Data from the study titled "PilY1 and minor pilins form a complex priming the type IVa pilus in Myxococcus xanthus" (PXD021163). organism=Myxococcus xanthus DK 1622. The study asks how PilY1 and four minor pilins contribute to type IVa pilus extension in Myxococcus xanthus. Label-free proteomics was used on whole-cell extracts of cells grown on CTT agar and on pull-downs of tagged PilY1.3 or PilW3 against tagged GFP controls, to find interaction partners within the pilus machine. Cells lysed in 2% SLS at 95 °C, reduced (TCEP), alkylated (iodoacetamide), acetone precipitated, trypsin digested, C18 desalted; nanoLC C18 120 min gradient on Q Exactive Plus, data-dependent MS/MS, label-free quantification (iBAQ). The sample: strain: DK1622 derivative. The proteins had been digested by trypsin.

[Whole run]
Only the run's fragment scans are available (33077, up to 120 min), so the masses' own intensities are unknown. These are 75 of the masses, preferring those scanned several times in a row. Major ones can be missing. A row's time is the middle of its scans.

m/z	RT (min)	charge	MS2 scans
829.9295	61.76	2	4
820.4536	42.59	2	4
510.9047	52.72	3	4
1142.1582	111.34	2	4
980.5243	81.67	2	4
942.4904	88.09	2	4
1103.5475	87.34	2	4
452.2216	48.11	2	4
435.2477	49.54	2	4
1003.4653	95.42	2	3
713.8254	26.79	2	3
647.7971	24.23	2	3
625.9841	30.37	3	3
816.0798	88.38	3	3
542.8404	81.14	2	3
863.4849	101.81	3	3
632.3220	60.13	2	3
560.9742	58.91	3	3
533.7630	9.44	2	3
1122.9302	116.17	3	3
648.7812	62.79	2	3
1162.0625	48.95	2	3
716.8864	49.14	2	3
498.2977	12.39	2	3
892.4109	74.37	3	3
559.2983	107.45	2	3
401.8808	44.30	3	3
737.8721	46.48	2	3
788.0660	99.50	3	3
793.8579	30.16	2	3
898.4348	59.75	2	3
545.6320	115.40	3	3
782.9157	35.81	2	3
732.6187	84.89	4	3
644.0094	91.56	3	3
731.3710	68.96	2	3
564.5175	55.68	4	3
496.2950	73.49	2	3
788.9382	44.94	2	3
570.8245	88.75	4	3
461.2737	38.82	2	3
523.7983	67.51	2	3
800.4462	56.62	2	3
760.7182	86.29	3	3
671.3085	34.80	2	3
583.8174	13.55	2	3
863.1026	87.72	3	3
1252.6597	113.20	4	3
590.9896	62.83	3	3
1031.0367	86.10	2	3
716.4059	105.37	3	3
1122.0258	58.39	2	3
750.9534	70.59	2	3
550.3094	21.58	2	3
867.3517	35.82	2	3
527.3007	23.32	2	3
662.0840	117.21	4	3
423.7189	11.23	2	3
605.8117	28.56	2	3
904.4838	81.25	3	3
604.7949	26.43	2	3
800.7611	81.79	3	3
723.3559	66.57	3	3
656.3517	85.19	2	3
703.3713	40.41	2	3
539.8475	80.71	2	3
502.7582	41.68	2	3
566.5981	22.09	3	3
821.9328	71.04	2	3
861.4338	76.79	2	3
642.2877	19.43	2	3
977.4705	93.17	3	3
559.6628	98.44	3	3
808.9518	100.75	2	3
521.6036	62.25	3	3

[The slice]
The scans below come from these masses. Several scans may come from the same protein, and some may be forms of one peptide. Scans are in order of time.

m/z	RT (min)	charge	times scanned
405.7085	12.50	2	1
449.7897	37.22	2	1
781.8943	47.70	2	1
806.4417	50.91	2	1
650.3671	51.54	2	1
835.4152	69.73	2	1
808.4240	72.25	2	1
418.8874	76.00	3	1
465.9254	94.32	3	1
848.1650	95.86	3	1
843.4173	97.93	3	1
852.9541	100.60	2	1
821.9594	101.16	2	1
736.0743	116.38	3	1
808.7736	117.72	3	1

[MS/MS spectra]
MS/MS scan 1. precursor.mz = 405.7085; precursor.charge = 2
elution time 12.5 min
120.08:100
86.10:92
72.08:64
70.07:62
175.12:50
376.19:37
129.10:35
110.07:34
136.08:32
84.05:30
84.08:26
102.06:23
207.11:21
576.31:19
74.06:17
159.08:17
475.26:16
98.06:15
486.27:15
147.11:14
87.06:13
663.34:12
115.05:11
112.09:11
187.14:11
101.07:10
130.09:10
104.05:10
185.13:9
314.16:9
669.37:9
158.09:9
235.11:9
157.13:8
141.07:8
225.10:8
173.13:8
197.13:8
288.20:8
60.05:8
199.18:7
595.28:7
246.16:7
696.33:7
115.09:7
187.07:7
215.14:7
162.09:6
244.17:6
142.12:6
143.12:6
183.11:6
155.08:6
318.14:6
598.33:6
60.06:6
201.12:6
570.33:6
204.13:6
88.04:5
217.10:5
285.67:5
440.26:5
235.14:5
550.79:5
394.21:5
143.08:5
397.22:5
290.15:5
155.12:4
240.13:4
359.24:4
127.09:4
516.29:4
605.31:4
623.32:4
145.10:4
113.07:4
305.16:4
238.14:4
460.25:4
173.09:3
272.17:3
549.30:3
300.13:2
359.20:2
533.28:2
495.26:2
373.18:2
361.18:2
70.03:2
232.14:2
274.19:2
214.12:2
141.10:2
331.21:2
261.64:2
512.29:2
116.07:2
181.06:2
Peak assignments:
y1 +R	175.12
y4 +GGS	376.19
y5 +V	475.26
y5^2	238.14
y6 +T	576.31
y7 +S	663.34
b2 +FS	235.11
y1-17	158.09
b2-18	217.10
b3-18	318.14
a2	207.11
internal-VGG	214.12
Imm-S	60.05
Imm-V	72.08
Imm-T	74.06
Imm-R-17	112.09
Imm-F	120.08
Best match: FSTVGGSR (confident, 99%)
Source protein: Catalase (katE, Q1CZ54)

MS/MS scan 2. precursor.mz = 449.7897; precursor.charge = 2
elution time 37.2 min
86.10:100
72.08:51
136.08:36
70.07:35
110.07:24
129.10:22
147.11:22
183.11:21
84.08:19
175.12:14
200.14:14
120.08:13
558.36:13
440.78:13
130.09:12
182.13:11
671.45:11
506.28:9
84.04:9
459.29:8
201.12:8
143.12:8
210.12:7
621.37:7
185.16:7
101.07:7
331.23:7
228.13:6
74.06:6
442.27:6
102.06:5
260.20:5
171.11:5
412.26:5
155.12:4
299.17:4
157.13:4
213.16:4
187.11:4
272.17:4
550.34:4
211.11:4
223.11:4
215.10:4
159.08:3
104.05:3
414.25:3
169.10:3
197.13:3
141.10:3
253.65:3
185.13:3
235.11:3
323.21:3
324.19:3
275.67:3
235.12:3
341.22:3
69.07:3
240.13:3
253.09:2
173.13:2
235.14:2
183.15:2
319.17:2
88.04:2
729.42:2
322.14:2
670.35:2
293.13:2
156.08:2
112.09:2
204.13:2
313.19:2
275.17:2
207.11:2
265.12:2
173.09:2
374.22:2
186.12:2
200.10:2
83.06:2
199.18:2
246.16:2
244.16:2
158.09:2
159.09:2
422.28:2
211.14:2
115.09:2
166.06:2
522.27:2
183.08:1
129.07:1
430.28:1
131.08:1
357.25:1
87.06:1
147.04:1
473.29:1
Peak assignments:
y1 +K	147.11
y2 +L	260.20
y3 +A	331.23
y4 +Q	459.29
y5 +V	558.36
y6 +I	671.45
b2 +QV	228.13
b3 +I	341.22
y1-18	129.10
y1-17	130.09
y4-17	442.27
b2-18	210.12
b2-17	211.11
b3-18	323.21
b3-17	324.19
b4-18	422.28
b5-18	550.34
b6-18	621.37
a1	101.07
a2	200.14
p-18^2	440.78
internal-AL-28	157.13
internal-AL	185.13
internal-VI-28	185.16
internal-QA	200.10
internal-VI	213.16
internal-VQA	299.17
internal-QAL	313.19
internal-IVQA	412.26
Imm-V	72.08
Imm-Q-17	84.04
Imm-K-17	84.08
Imm-L/I	86.10
Best match: QVIVQALK (confident, 99%)
Source protein: PBS lyase HEAT-like repeat protein (MXAN_3838, Q1D5Q3)

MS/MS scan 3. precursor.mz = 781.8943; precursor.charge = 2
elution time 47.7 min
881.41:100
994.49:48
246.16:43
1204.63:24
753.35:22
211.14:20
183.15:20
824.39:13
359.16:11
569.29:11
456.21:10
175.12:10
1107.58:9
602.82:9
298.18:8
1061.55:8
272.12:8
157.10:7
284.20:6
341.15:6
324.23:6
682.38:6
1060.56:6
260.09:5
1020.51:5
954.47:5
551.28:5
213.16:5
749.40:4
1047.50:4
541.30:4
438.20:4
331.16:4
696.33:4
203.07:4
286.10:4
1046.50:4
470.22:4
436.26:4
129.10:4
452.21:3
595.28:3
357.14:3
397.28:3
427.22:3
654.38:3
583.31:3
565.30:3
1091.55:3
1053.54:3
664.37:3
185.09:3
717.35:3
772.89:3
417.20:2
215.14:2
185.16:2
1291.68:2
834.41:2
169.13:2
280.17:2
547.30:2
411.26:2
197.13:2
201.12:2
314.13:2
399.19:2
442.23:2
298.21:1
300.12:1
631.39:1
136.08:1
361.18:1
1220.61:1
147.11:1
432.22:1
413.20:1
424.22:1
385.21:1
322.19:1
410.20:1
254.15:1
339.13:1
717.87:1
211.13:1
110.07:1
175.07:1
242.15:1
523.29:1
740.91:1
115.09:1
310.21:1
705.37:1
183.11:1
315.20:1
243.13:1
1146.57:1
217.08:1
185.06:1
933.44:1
Peak assignments:
y1 +R	175.12
y2 +A	246.16
y3 +D	361.18
y4 +A	432.22
y5 +Y	595.28
y6 +T	696.33
y7 +G	753.35
y8 +A	824.39
y9 +G	881.41
y10 +I	994.49
y11 +I	1107.58
y12 +P	1204.63
y12^2	602.82
y13 +S	1291.68
b2 +VG	157.10
b3 +D	272.12
b4 +S	359.16
b5 +P	456.21
b6 +I	569.29
b7 +I	682.38
b4-18	341.15
b5-18	438.20
b6-18	551.28
b7-18	664.37
a2	129.10
a4	331.16
a6	541.30
a7	654.38
p-18^2	772.89
internal-DS-28	175.07
internal-PI-28	183.15
internal-DS-18	185.06
internal-SP	185.09
internal-DS	203.07
internal-PI	211.14
internal-IGA	242.15
internal-GDS	260.09
internal-SPI-18	280.17
internal-IIG	284.20
internal-SPI	298.18
internal-DSP	300.12
internal-PII	324.23
internal-GDSP	357.14
internal-SPII	411.26
internal-DSPI	413.20
Imm-Y	136.08
Best match: VGDSPIIGAGTYADAR (confident, 99%)
Source protein: Isoaspartyl peptidase (MXAN_1160, Q1DD53)

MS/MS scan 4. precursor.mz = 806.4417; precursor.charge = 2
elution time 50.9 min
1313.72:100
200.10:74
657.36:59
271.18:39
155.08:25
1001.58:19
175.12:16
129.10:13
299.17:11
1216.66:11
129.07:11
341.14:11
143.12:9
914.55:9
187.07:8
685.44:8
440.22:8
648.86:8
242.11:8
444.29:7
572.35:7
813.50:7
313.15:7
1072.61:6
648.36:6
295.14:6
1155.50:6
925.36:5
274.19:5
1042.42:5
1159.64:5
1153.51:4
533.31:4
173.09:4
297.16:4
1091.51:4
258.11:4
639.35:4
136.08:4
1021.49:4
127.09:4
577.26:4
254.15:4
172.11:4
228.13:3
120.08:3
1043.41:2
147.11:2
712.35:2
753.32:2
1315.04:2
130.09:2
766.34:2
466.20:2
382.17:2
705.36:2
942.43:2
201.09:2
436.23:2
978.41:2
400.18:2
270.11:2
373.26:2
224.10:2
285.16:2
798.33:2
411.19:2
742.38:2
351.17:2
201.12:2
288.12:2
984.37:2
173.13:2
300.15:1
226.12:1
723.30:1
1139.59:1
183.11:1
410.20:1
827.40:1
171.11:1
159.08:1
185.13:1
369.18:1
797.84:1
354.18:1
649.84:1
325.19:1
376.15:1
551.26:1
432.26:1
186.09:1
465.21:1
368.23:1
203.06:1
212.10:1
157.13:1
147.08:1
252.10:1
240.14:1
Peak assignments:
y1 +R	175.12
y2 +V	274.19
y3 +V	373.26
y4 +A	444.29
y5 +Q	572.35
y6 +L	685.44
y7 +Q	813.50
y8 +T	914.55
y9 +S	1001.58
y10 +A	1072.61
y11 +S	1159.64
y12 +G	1216.66
y13 +P	1313.72
y13^2	657.36
b2 +AG	129.07
b3 +A	200.10
b4 +V	299.17
y13-18^2	648.36
a3	172.11
a4	271.18
internal-PG-28	127.09
internal-AV-28	143.12
internal-PG	155.08
internal-SA	159.08
internal-AV	171.11
internal-PGS-18	224.10
internal-GAV	228.13
internal-PGS	242.11
internal-VPG	254.15
internal-PGSA	313.15
internal-GAVP	325.19
internal-PGSAS	400.18
y13-18^2 13C	648.86
Best match: AGAVPGSASTQLQAVVR (confident, 99%)
Source protein: PBS lyase HEAT-like repeat protein (MXAN_3838, Q1D5Q3)

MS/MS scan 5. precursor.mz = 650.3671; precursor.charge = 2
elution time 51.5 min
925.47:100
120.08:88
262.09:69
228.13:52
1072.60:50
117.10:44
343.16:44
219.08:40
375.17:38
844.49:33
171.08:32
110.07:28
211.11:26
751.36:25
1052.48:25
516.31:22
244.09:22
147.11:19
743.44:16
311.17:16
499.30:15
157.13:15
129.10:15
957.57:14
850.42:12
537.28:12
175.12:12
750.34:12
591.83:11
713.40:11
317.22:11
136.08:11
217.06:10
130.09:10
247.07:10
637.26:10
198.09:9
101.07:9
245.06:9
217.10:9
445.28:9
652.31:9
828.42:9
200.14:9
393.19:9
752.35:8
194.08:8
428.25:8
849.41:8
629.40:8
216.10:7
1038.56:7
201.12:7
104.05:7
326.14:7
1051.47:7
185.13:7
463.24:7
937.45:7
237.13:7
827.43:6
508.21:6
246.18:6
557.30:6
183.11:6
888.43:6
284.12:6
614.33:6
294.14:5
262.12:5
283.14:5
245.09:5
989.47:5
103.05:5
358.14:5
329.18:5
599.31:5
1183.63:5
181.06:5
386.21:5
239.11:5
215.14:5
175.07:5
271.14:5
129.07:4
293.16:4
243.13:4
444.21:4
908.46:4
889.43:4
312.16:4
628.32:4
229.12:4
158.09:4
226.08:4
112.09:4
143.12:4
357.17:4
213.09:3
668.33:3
Peak assignments:
y1 +K	147.11
y2 +V	246.18
y3 +A	317.22
y4 +Q	445.28
y5 +A	516.31
y6 +I	629.40
y7 +N	743.44
y8 +T	844.49
y9 +I	957.57
y10 +D	1072.60
b2 +VQ	228.13
b3 +D	343.16
b5 +IT	557.30
y1-18	129.10
y1-17	130.09
y4-17	428.25
y11-17	1183.63
y11-18^2	591.83
b2-17	211.11
b3-17	326.14
a2	200.14
internal-AQA	271.14
internal-ITN-18	311.17
internal-ITN	329.18
internal-DITN	444.21
Imm-Q	101.07
Best match: VQDITNIAQAVK (confident, 99%)
Source protein: Uncharacterized protein (MXAN_7389, Q1CVS7)
Likely interfering peptide: M[+15.9949]NLPDVDLGGPR [z=2] - y1 175.12, b2 262.09, b3 375.17, y4 386.21, y5 499.30, y6 614.33, y7 713.40, y8 828.42, y9 925.47, y10 1038.56

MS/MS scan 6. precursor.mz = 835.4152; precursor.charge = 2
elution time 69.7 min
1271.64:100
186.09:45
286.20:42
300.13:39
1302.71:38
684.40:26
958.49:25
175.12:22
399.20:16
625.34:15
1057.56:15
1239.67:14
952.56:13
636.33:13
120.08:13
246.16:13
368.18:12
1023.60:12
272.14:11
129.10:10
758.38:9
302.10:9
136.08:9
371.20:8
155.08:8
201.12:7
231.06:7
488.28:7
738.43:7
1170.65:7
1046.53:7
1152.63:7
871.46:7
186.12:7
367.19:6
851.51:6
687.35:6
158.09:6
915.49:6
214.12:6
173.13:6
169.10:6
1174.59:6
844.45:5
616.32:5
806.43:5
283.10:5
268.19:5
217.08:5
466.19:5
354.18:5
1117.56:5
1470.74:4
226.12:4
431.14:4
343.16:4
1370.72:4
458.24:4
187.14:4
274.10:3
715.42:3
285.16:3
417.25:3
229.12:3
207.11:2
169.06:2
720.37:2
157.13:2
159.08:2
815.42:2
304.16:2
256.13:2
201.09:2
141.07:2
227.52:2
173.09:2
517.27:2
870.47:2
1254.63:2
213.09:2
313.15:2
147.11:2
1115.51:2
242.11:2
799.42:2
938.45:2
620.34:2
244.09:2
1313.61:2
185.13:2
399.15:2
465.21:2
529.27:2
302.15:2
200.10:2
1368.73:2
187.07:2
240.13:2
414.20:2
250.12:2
Peak assignments:
y1 +R	175.12
y2 +A	246.16
y5 +AAE	517.27
y7 +VV	715.42
y8 +E	844.45
y9 +A	915.49
y10 +M	1046.53
y11 +A	1117.56
y12 +G	1174.59
y13 +P	1271.64
y13^2	636.33
y14 +V	1370.72
b2 +NA	186.09
b3 +N	300.13
b4 +V	399.20
y13-17	1254.63
b2-17	169.06
b3-17	283.10
a2	158.09
a3	272.14
a4	371.20
internal-PGA	226.12
internal-ANV	285.16
internal-AAEA	343.16
Best match: NANVPGAMAEVVAAEAR (probable, 90%)
Source protein: PBS lyase HEAT-like repeat protein (MXAN_3838, Q1D5Q3)
Likely interfering peptide: DDAESEATLLHALER [z=2] - b2 231.06, b3 302.10, y2 304.16, y3 417.25, b4 431.14, y4 488.28, y5 625.34, y6 738.43, y7 851.51, y8 952.56, y9 1023.60, y10 1152.63, y11 1239.67

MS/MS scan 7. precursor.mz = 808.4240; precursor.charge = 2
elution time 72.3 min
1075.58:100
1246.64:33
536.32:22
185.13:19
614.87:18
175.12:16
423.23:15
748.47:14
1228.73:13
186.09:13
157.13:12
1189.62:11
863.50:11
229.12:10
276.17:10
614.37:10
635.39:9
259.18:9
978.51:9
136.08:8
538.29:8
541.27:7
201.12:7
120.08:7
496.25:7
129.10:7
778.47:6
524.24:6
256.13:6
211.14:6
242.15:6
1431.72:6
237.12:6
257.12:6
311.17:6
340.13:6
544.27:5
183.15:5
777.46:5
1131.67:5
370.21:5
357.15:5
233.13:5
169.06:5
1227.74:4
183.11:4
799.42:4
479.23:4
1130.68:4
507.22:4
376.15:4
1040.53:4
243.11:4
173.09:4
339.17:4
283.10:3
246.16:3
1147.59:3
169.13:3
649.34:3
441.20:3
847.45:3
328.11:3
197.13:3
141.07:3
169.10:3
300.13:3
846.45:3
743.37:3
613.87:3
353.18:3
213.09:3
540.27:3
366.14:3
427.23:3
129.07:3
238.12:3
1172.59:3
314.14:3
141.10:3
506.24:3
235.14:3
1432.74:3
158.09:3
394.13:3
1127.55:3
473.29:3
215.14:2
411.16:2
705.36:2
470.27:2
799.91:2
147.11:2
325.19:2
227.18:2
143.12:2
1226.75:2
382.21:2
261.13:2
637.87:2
Peak assignments:
y1 +R	175.12
y2 +T	276.17
y3 +F	423.23
y4 +L	536.32
y5 +V	635.39
y6 +L	748.47
y7 +D	863.50
y9 +PD	1075.58
y9^2	538.29
y10 +N	1189.62
y11 +G	1246.64
y13 +GQ	1431.72
b2 +LA	185.13
b3 +G	242.15
b4 +Q	370.21
b5 +G	427.23
b6 +N	541.27
y1-17	158.09
y10-17	1172.59
y14-17^2	743.37
b4-17	353.18
b6-17	524.24
a2	157.13
p-18^2	799.42
p-17^2	799.91
internal-AG	129.07
internal-GQ	186.09
internal-DL-28	201.12
internal-PD	213.09
internal-DL	229.12
internal-GQG	243.11
internal-AGQ	257.12
internal-QGN	300.13
internal-AGQG	314.14
internal-PDD	328.11
internal-GQGN	357.15
internal-PDDL	441.20
internal-PDDLV	540.27
Imm-F	120.08
Best match: LAGQGNPDDLVLFTR (confident, 99%)
Source protein: PBS lyase HEAT-like repeat protein (MXAN_3838, Q1D5Q3)

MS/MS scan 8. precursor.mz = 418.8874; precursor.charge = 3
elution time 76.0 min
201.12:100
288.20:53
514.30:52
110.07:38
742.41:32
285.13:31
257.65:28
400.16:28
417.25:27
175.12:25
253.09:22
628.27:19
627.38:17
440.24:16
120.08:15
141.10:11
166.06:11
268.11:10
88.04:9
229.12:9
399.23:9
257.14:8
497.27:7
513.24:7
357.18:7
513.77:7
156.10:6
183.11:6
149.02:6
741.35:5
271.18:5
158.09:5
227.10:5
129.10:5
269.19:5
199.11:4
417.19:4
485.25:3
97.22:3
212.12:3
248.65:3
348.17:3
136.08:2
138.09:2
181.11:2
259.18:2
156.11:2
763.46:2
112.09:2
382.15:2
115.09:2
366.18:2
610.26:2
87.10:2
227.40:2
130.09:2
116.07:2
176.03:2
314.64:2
Peak assignments:
y1 +R	175.12
y2 +I	288.20
y3 +E	417.25
y4 +P	514.30
y4^2	257.65
y5 +L	627.38
y6 +D	742.41
y7^2 +H	440.24
y8^2 +F	513.77
b2 +DL	229.12
b4 +FH	513.24
b5 +D	628.27
b5^2	314.64
b6 +L	741.35
y1-17	158.09
y2-17	271.18
y3-18	399.23
y4-17	497.27
y4-18^2	248.65
b5-18	610.26
a1	88.04
a2	201.12
a4	485.25
internal-PE-28	199.11
internal-PE	227.10
internal-HD	253.09
internal-FH-28	257.14
internal-FH	285.13
internal-HDL	366.18
internal-FHD	400.16
Imm-H	110.07
Imm-R-17	112.09
Imm-F	120.08
Best match: DLFHDLPEIR (confident, 99%)
Source protein: PBS lyase HEAT-like repeat protein (MXAN_3838, Q1D5Q3)

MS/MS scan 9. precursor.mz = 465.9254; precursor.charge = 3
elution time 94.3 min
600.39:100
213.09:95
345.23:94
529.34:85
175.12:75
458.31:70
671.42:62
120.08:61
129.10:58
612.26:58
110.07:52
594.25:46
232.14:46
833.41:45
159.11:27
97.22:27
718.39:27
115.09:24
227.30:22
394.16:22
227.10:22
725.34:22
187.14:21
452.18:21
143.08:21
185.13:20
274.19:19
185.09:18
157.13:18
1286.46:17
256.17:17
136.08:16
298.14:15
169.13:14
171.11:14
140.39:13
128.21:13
Peak assignments:
y1 +R	175.12
y2 +G	232.14
y3 +L	345.23
y4 +L	458.31
y5 +A	529.34
y6 +A	600.39
y7 +A	671.42
b7	612.26
b8 +L	725.34
b5-18	452.18
b7-18	594.25
internal-AA-28	115.09
internal-AA	143.08
internal-AL-28	157.13
internal-LG	171.11
internal-AL	185.13
internal-PE	227.10
internal-AAL	256.17
internal-PEA	298.14
Best match: EGGPEAALAAALLGR (confident, 99%)
Source protein: PBS lyase HEAT-like repeat protein (MXAN_3838, Q1D5Q3)

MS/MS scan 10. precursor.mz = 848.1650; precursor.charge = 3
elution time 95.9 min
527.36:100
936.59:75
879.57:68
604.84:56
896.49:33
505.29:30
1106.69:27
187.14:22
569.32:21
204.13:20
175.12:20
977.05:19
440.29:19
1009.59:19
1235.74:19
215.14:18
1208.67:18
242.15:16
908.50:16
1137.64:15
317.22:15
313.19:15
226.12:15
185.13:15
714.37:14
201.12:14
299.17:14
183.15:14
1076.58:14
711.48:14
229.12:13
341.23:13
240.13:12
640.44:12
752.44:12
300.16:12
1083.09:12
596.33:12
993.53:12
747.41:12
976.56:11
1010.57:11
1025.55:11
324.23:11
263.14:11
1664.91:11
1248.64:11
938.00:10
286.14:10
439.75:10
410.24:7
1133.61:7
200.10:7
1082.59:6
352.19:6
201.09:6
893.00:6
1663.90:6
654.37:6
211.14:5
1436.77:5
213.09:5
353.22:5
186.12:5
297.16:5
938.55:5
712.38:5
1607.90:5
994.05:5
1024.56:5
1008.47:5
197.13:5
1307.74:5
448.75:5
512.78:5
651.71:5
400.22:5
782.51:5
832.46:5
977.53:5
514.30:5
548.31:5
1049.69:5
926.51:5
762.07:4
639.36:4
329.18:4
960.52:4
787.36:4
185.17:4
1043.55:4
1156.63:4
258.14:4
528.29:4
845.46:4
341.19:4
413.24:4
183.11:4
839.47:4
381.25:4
Peak assignments:
y2 +GK	204.13
y3 +L	317.22
y5 +PL	527.36
y6 +L	640.44
y7 +A	711.48
y8 +A	782.51
y9 +P	879.57
y9^2	440.29
y10 +G	936.59
y11 +L	1049.69
y12 +G	1106.69
y13 +E	1235.74
b2 +LA	185.13
b3 +R	341.23
b8	752.44
b9 +S	839.47
b10 +G	896.49
b10^2	448.75
b11 +L	1009.59
b11^2	505.29
b12 +Q	1137.64
b12^2	569.32
b13 +A	1208.67
b13^2	604.84
b14 +V	1307.74
b14^2	654.37
b15 +E	1436.77
b16^2 +G	747.41
b18 +LG	1663.90
b18^2	832.46
y2-18	186.12
b10-18^2	439.75
b13-17^2	596.33
internal-LP-28	183.15
internal-QA	200.10
internal-VE-28	201.12
internal-LP	211.14
internal-GPA	226.12
internal-VE	229.12
internal-PAA	240.13
internal-LQ	242.15
internal-SGL	258.14
internal-VEG	286.14
internal-GPAA	297.16
internal-GLQ	299.17
internal-AVE	300.16
internal-LQA	313.19
internal-LPL	324.23
internal-ASGL	329.18
internal-PATA	341.19
internal-PAAL	353.22
internal-PLLG	381.25
b18 13C	1664.91
Best match: LARPATAASGLQAVEGLGPAALPLLGK (confident, 99%)
Source protein: PBS lyase HEAT-like repeat protein (MXAN_3838, Q1D5Q3)

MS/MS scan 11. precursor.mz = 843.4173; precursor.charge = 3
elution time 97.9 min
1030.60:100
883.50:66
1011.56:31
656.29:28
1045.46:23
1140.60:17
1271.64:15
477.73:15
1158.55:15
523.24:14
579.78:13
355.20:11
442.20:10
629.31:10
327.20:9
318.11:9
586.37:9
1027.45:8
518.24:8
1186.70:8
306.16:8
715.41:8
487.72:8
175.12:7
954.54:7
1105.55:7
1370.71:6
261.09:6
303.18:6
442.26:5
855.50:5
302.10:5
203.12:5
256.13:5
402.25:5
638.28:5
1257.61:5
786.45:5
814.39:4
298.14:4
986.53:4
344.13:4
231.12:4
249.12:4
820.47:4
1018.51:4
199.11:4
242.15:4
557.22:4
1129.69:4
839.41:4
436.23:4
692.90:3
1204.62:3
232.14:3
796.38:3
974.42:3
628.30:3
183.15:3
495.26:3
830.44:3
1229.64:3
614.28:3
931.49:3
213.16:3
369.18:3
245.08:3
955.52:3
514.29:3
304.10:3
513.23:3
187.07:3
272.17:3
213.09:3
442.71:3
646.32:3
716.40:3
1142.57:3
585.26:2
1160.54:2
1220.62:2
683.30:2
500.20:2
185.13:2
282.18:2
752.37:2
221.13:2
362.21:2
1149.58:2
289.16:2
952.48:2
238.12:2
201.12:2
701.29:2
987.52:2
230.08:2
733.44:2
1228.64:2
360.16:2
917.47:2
Peak assignments:
y1 +R	175.12
y2 +G	232.14
y3 +A	303.18
y4 +V	402.25
y6 +AL	586.37
y7 +E	715.41
y8 +A	786.45
y9 +P	883.50
y9^2	442.26
y10 +A	954.54
y11 +G	1011.56
y12 +E	1140.60
y13 +M	1271.64
y14 +V	1370.71
b2 +TP	199.11
b6	614.28
b8 +SL	814.39
b9 +C[+57.0215]	974.42
b10 +A	1045.46
b11 +I	1158.55
b12 +V	1257.61
b7-18	683.30
b8-18	796.38
b10-18	1027.45
internal-PAE	298.14
internal-MEG	318.11
internal-VME	360.16
internal-APAE	369.18
internal-PQTDA	513.23
Best match: TPQTDASLC[+57.0215]AIVMEGAPAEALVAGR (confident, 98%)
Source protein: PBS lyase HEAT-like repeat protein (MXAN_3838, Q1D5Q3)

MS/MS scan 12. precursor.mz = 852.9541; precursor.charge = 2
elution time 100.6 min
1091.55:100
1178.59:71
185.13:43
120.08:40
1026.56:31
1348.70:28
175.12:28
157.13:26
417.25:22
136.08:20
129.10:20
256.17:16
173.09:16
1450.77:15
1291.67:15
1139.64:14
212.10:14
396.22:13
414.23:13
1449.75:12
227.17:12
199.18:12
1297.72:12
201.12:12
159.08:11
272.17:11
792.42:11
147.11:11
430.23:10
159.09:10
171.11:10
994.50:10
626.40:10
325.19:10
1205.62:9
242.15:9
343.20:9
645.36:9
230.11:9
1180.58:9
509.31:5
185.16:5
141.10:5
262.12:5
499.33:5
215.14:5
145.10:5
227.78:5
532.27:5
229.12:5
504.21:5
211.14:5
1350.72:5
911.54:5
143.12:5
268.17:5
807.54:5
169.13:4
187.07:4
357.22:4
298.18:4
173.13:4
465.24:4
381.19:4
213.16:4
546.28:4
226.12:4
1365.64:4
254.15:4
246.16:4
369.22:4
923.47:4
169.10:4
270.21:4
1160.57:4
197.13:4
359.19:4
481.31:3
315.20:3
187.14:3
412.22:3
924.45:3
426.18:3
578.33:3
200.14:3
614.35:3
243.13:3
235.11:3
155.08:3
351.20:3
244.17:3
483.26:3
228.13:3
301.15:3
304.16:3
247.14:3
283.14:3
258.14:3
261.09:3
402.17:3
Peak assignments:
y1 +R	175.12
y2 +E	304.16
y3 +L	417.25
y4 +D	532.27
y5 +I	645.36
y6 +F	792.42
y7 +M	923.47
y8 +A	994.50
y9 +P	1091.55
y9^2	546.28
y10 +S	1178.59
y11 +L	1291.67
y12 +G	1348.70
y13 +T	1449.75
b2 +AL	185.13
b3 +A	256.17
b4 +T	357.22
b5 +G	414.23
b7 +LS	614.35
y10-18	1160.57
b5-18	396.22
b6-18	509.31
a2	157.13
internal-PA-28	141.10
internal-GL-28	143.12
internal-AT-28	145.10
internal-AT-18	155.08
internal-TG	159.08
internal-PA	169.10
internal-GL	171.11
internal-AT	173.09
internal-LS-28	173.13
internal-LS	201.12
internal-ATG-18	212.10
internal-LE-28	215.14
internal-ID	229.12
internal-ATG	230.11
internal-LE	243.13
internal-GLS	258.14
internal-LSP	298.18
internal-LATG	343.20
internal-TGLS	359.19
internal-LSPA	369.22
Imm-F	120.08
Best match: ALATGLSPAMFIDLER (confident, 99%)
Source protein: Pantothenate kinase (coaA, Q1D9X8)

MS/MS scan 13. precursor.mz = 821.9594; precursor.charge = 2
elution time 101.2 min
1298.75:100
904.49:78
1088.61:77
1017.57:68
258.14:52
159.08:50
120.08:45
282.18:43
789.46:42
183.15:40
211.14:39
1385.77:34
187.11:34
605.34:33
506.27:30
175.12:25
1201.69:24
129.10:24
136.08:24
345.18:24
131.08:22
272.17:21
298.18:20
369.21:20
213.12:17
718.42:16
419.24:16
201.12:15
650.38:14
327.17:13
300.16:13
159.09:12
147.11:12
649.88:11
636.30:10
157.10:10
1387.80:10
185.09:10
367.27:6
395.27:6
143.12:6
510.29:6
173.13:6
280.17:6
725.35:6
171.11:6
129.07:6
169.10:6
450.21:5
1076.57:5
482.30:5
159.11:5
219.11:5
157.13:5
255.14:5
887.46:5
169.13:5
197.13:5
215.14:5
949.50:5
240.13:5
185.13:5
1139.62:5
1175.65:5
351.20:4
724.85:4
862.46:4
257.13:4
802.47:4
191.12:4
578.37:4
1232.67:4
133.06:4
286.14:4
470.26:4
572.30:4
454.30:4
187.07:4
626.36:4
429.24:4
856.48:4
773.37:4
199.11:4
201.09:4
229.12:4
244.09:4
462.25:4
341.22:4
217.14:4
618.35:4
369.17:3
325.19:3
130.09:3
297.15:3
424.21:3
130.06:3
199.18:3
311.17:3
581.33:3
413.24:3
Peak assignments:
y1 +R	175.12
y2 +P	272.17
y3 +F	419.24
y4 +S	506.27
y5 +V	605.34
y6 +I	718.42
y7 +A	789.46
y8 +D	904.49
y9 +I	1017.57
y10 +A	1088.61
y11 +L	1201.69
y12 +P	1298.75
y12^2	649.88
y13 +S	1385.77
b2 +SA	159.08
b3 +V	258.14
b4 +S	345.18
b7 +PLA	626.36
y2-17	255.14
y8-17	887.46
b3-18	240.13
b4-18	327.17
b5-18	424.21
a2	131.08
internal-AV-28	143.12
internal-SP-28	157.10
internal-LA-28	157.13
internal-VS-28	159.11
internal-VS-18	169.10
internal-AV	171.11
internal-PL-28	183.15
internal-SP	185.09
internal-LA	185.13
internal-DA	187.07
internal-VS	187.11
internal-ID-28	201.12
internal-PL	211.14
internal-ID	229.12
internal-SPL-18	280.17
internal-PLA	282.18
internal-SPL	298.18
internal-AID	300.16
internal-SPLA	369.21
internal-PLAI	395.27
internal-LAID	413.24
internal-PLAID	510.29
Imm-F	120.08
y12^2 13C	650.38
Best match: SAVSPLAIDAIVSFPR (confident, 99%)
Source protein: PBS lyase HEAT-like repeat protein (MXAN_3838, Q1D5Q3)

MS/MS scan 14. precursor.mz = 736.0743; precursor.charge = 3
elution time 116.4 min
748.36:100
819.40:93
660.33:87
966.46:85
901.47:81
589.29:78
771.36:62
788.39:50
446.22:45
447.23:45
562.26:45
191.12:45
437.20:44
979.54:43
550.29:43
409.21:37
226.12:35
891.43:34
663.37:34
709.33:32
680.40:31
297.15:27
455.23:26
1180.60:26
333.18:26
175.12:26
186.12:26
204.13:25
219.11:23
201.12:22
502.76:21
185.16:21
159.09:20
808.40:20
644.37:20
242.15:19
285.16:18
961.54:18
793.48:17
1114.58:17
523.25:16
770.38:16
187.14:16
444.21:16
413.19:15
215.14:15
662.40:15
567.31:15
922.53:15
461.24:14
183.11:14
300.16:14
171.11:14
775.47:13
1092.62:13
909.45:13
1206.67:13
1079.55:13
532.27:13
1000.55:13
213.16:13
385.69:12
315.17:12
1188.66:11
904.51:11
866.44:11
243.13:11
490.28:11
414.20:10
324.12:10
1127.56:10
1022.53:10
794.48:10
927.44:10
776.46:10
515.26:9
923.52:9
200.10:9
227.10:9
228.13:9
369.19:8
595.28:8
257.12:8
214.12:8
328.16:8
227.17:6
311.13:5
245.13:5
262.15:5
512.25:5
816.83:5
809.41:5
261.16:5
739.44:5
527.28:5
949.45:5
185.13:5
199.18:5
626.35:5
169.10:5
Peak assignments:
y2 +GK	204.13
y3 +E	333.18
y4 +Q	461.24
y5 +A	532.27
y6 +G	589.29
y7 +A	660.33
y8 +Q	788.39
y9 +L	901.47
y10 +V	1000.55
y11 +N	1114.58
b2 +QP	226.12
b5 +DIL	567.31
b6 +I	680.40
b7 +L	793.48
b8 +E	922.53
b9 +G	979.54
b10 +L	1092.62
b11 +N	1206.67
y2-18	186.12
y3-18	315.17
y4-17	444.21
y8-18	770.38
y8-17	771.36
y8-18^2	385.69
b3-17	324.12
b4-17	437.20
b5-17	550.29
b6-17	663.37
b7-18	775.47
b7-17	776.46
b8-18	904.51
b9-18	961.54
b11-18	1188.66
internal-GL	171.11
internal-VL-28	185.16
internal-IL-28	199.18
internal-QA	200.10
internal-VL	213.16
internal-NV	214.12
internal-LE-28	215.14
internal-IL	227.17
internal-LN	228.13
internal-LQ	242.15
internal-LE	243.13
internal-QAG	257.12
internal-GLN	285.16
internal-LEG	300.16
internal-QAGA	328.16
internal-EGLN	414.20
Best match: QPDILILEGLNVLQAGAQEGK (confident, 99%)
Source protein: Pantothenate kinase (coaA, Q1D9X8)
Likely interfering peptide: AFPQAPEWVTLFASVDNASR [z=3] - y1 175.12, b2 219.11, y2 262.15, y4 447.23, b5 515.26, y5 562.26, y7 748.36, y8 819.40, b8 927.44, y9 966.46, y10 1079.55, y11 1180.60

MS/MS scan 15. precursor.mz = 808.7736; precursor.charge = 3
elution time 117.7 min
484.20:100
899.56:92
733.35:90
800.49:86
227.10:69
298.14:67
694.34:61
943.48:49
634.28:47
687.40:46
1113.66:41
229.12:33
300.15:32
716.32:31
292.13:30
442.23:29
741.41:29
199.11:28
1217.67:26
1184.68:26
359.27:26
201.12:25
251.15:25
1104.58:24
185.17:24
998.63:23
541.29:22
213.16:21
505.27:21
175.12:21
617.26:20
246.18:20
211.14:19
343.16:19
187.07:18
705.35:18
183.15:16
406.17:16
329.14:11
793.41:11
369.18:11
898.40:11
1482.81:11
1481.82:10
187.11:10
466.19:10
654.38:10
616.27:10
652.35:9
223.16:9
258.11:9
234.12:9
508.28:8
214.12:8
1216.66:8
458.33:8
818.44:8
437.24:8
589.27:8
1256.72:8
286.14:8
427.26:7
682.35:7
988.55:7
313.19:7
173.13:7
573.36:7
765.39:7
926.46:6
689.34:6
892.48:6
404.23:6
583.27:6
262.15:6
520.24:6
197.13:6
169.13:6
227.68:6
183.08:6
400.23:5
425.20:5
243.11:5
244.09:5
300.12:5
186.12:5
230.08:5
Peak assignments:
y2 +VK	246.18
y3 +L	359.27
y4 +V	458.33
y5 +D	573.36
y6 +N	687.40
y7 +I	800.49
y8 +V	899.56
y9 +V	998.63
y10 +D	1113.66
y11 +A	1184.68
y14 +PEA	1481.82
y14^2	741.41
b2 +VE	229.12
b4 +YQ	520.24
b5 +N	634.28
b6 +V	733.35
b8 +PL	943.48
b5-18	616.27
b5-17	617.26
b6-17	716.32
b8-17	926.46
a2	201.12
a6	705.35
internal-VP-28	169.13
internal-PL-28	183.15
internal-VI-28	185.17
internal-NV-28	186.12
internal-AD	187.07
internal-VP	197.13
internal-PE-28	199.11
internal-PL	211.14
internal-VI	213.16
internal-NV	214.12
internal-PE	227.10
internal-ND	230.08
internal-QN	243.11
internal-AAD	258.11
internal-ADV	286.14
internal-YQ	292.13
internal-PEA	298.14
internal-NDV	329.14
internal-IND	343.16
internal-PEAA	369.18
internal-YQN	406.17
internal-PLPE	437.24
internal-VIND	442.23
internal-PEAAD	484.20
internal-PLPEA	508.28
internal-PEAADV	583.27
Best match: VEYQNVPLPEAADVVINDVLVK (confident, 99%)
Source protein: Isoaspartyl peptidase (MXAN_1160, Q1DD53)

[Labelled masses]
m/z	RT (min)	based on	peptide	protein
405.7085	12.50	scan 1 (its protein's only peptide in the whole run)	FSTVGGSR	katE (rests on one peptide)
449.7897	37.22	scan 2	QVIVQALK	PBS lyase HEAT-like repeat protein (Q1D5Q3)
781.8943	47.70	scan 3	VGDSPIIGAGTYADAR	Isoaspartyl peptidase (Q1DD53)
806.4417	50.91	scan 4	AGAVPGSASTQLQAVVR	PBS lyase HEAT-like repeat protein (Q1D5Q3)
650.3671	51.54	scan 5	VQDITNIAQAVK	Uncharacterized protein (Q1CVS7)
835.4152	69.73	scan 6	NANVPGAMAEVVAAEAR	PBS lyase HEAT-like repeat protein (Q1D5Q3)
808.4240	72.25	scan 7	LAGQGNPDDLVLFTR	PBS lyase HEAT-like repeat protein (Q1D5Q3)
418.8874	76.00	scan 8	DLFHDLPEIR	PBS lyase HEAT-like repeat protein (Q1D5Q3)
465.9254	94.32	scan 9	EGGPEAALAAALLGR	PBS lyase HEAT-like repeat protein (Q1D5Q3)
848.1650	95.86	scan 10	LARPATAASGLQAVEGLGPAALPLLGK	PBS lyase HEAT-like repeat protein (Q1D5Q3)
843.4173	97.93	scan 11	TPQTDASLC[+57.0215]AIVMEGAPAEALVAGR	PBS lyase HEAT-like repeat protein (Q1D5Q3)
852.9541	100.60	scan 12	ALATGLSPAMFIDLER	coaA
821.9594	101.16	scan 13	SAVSPLAIDAIVSFPR	PBS lyase HEAT-like repeat protein (Q1D5Q3)
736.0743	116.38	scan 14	QPDILILEGLNVLQAGAQEGK	coaA
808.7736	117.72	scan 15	VEYQNVPLPEAADVVINDVLVK	Isoaspartyl peptidase (Q1DD53)

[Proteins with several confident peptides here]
- Scans 2, 4, 6, 7, 8, 9, 10, 11 and 13: 9 peptides of PBS lyase HEAT-like repeat protein (MXAN_3838, Q1D5Q3). These scans cover residues 44-58, 131-155, 262-302, 319-345, 573-604 and 648-657 of its 706 residues.
- Scans 3 and 15: 2 peptides of Isoaspartyl peptidase (MXAN_1160, Q1DD53). These scans cover residues 239-254 and 279-300 of its 351 residues.
- Scans 12 and 14: 2 peptides of Pantothenate kinase (coaA, Q1D9X8). These scans cover residues 2-17 and 192-212 of its 317 residues.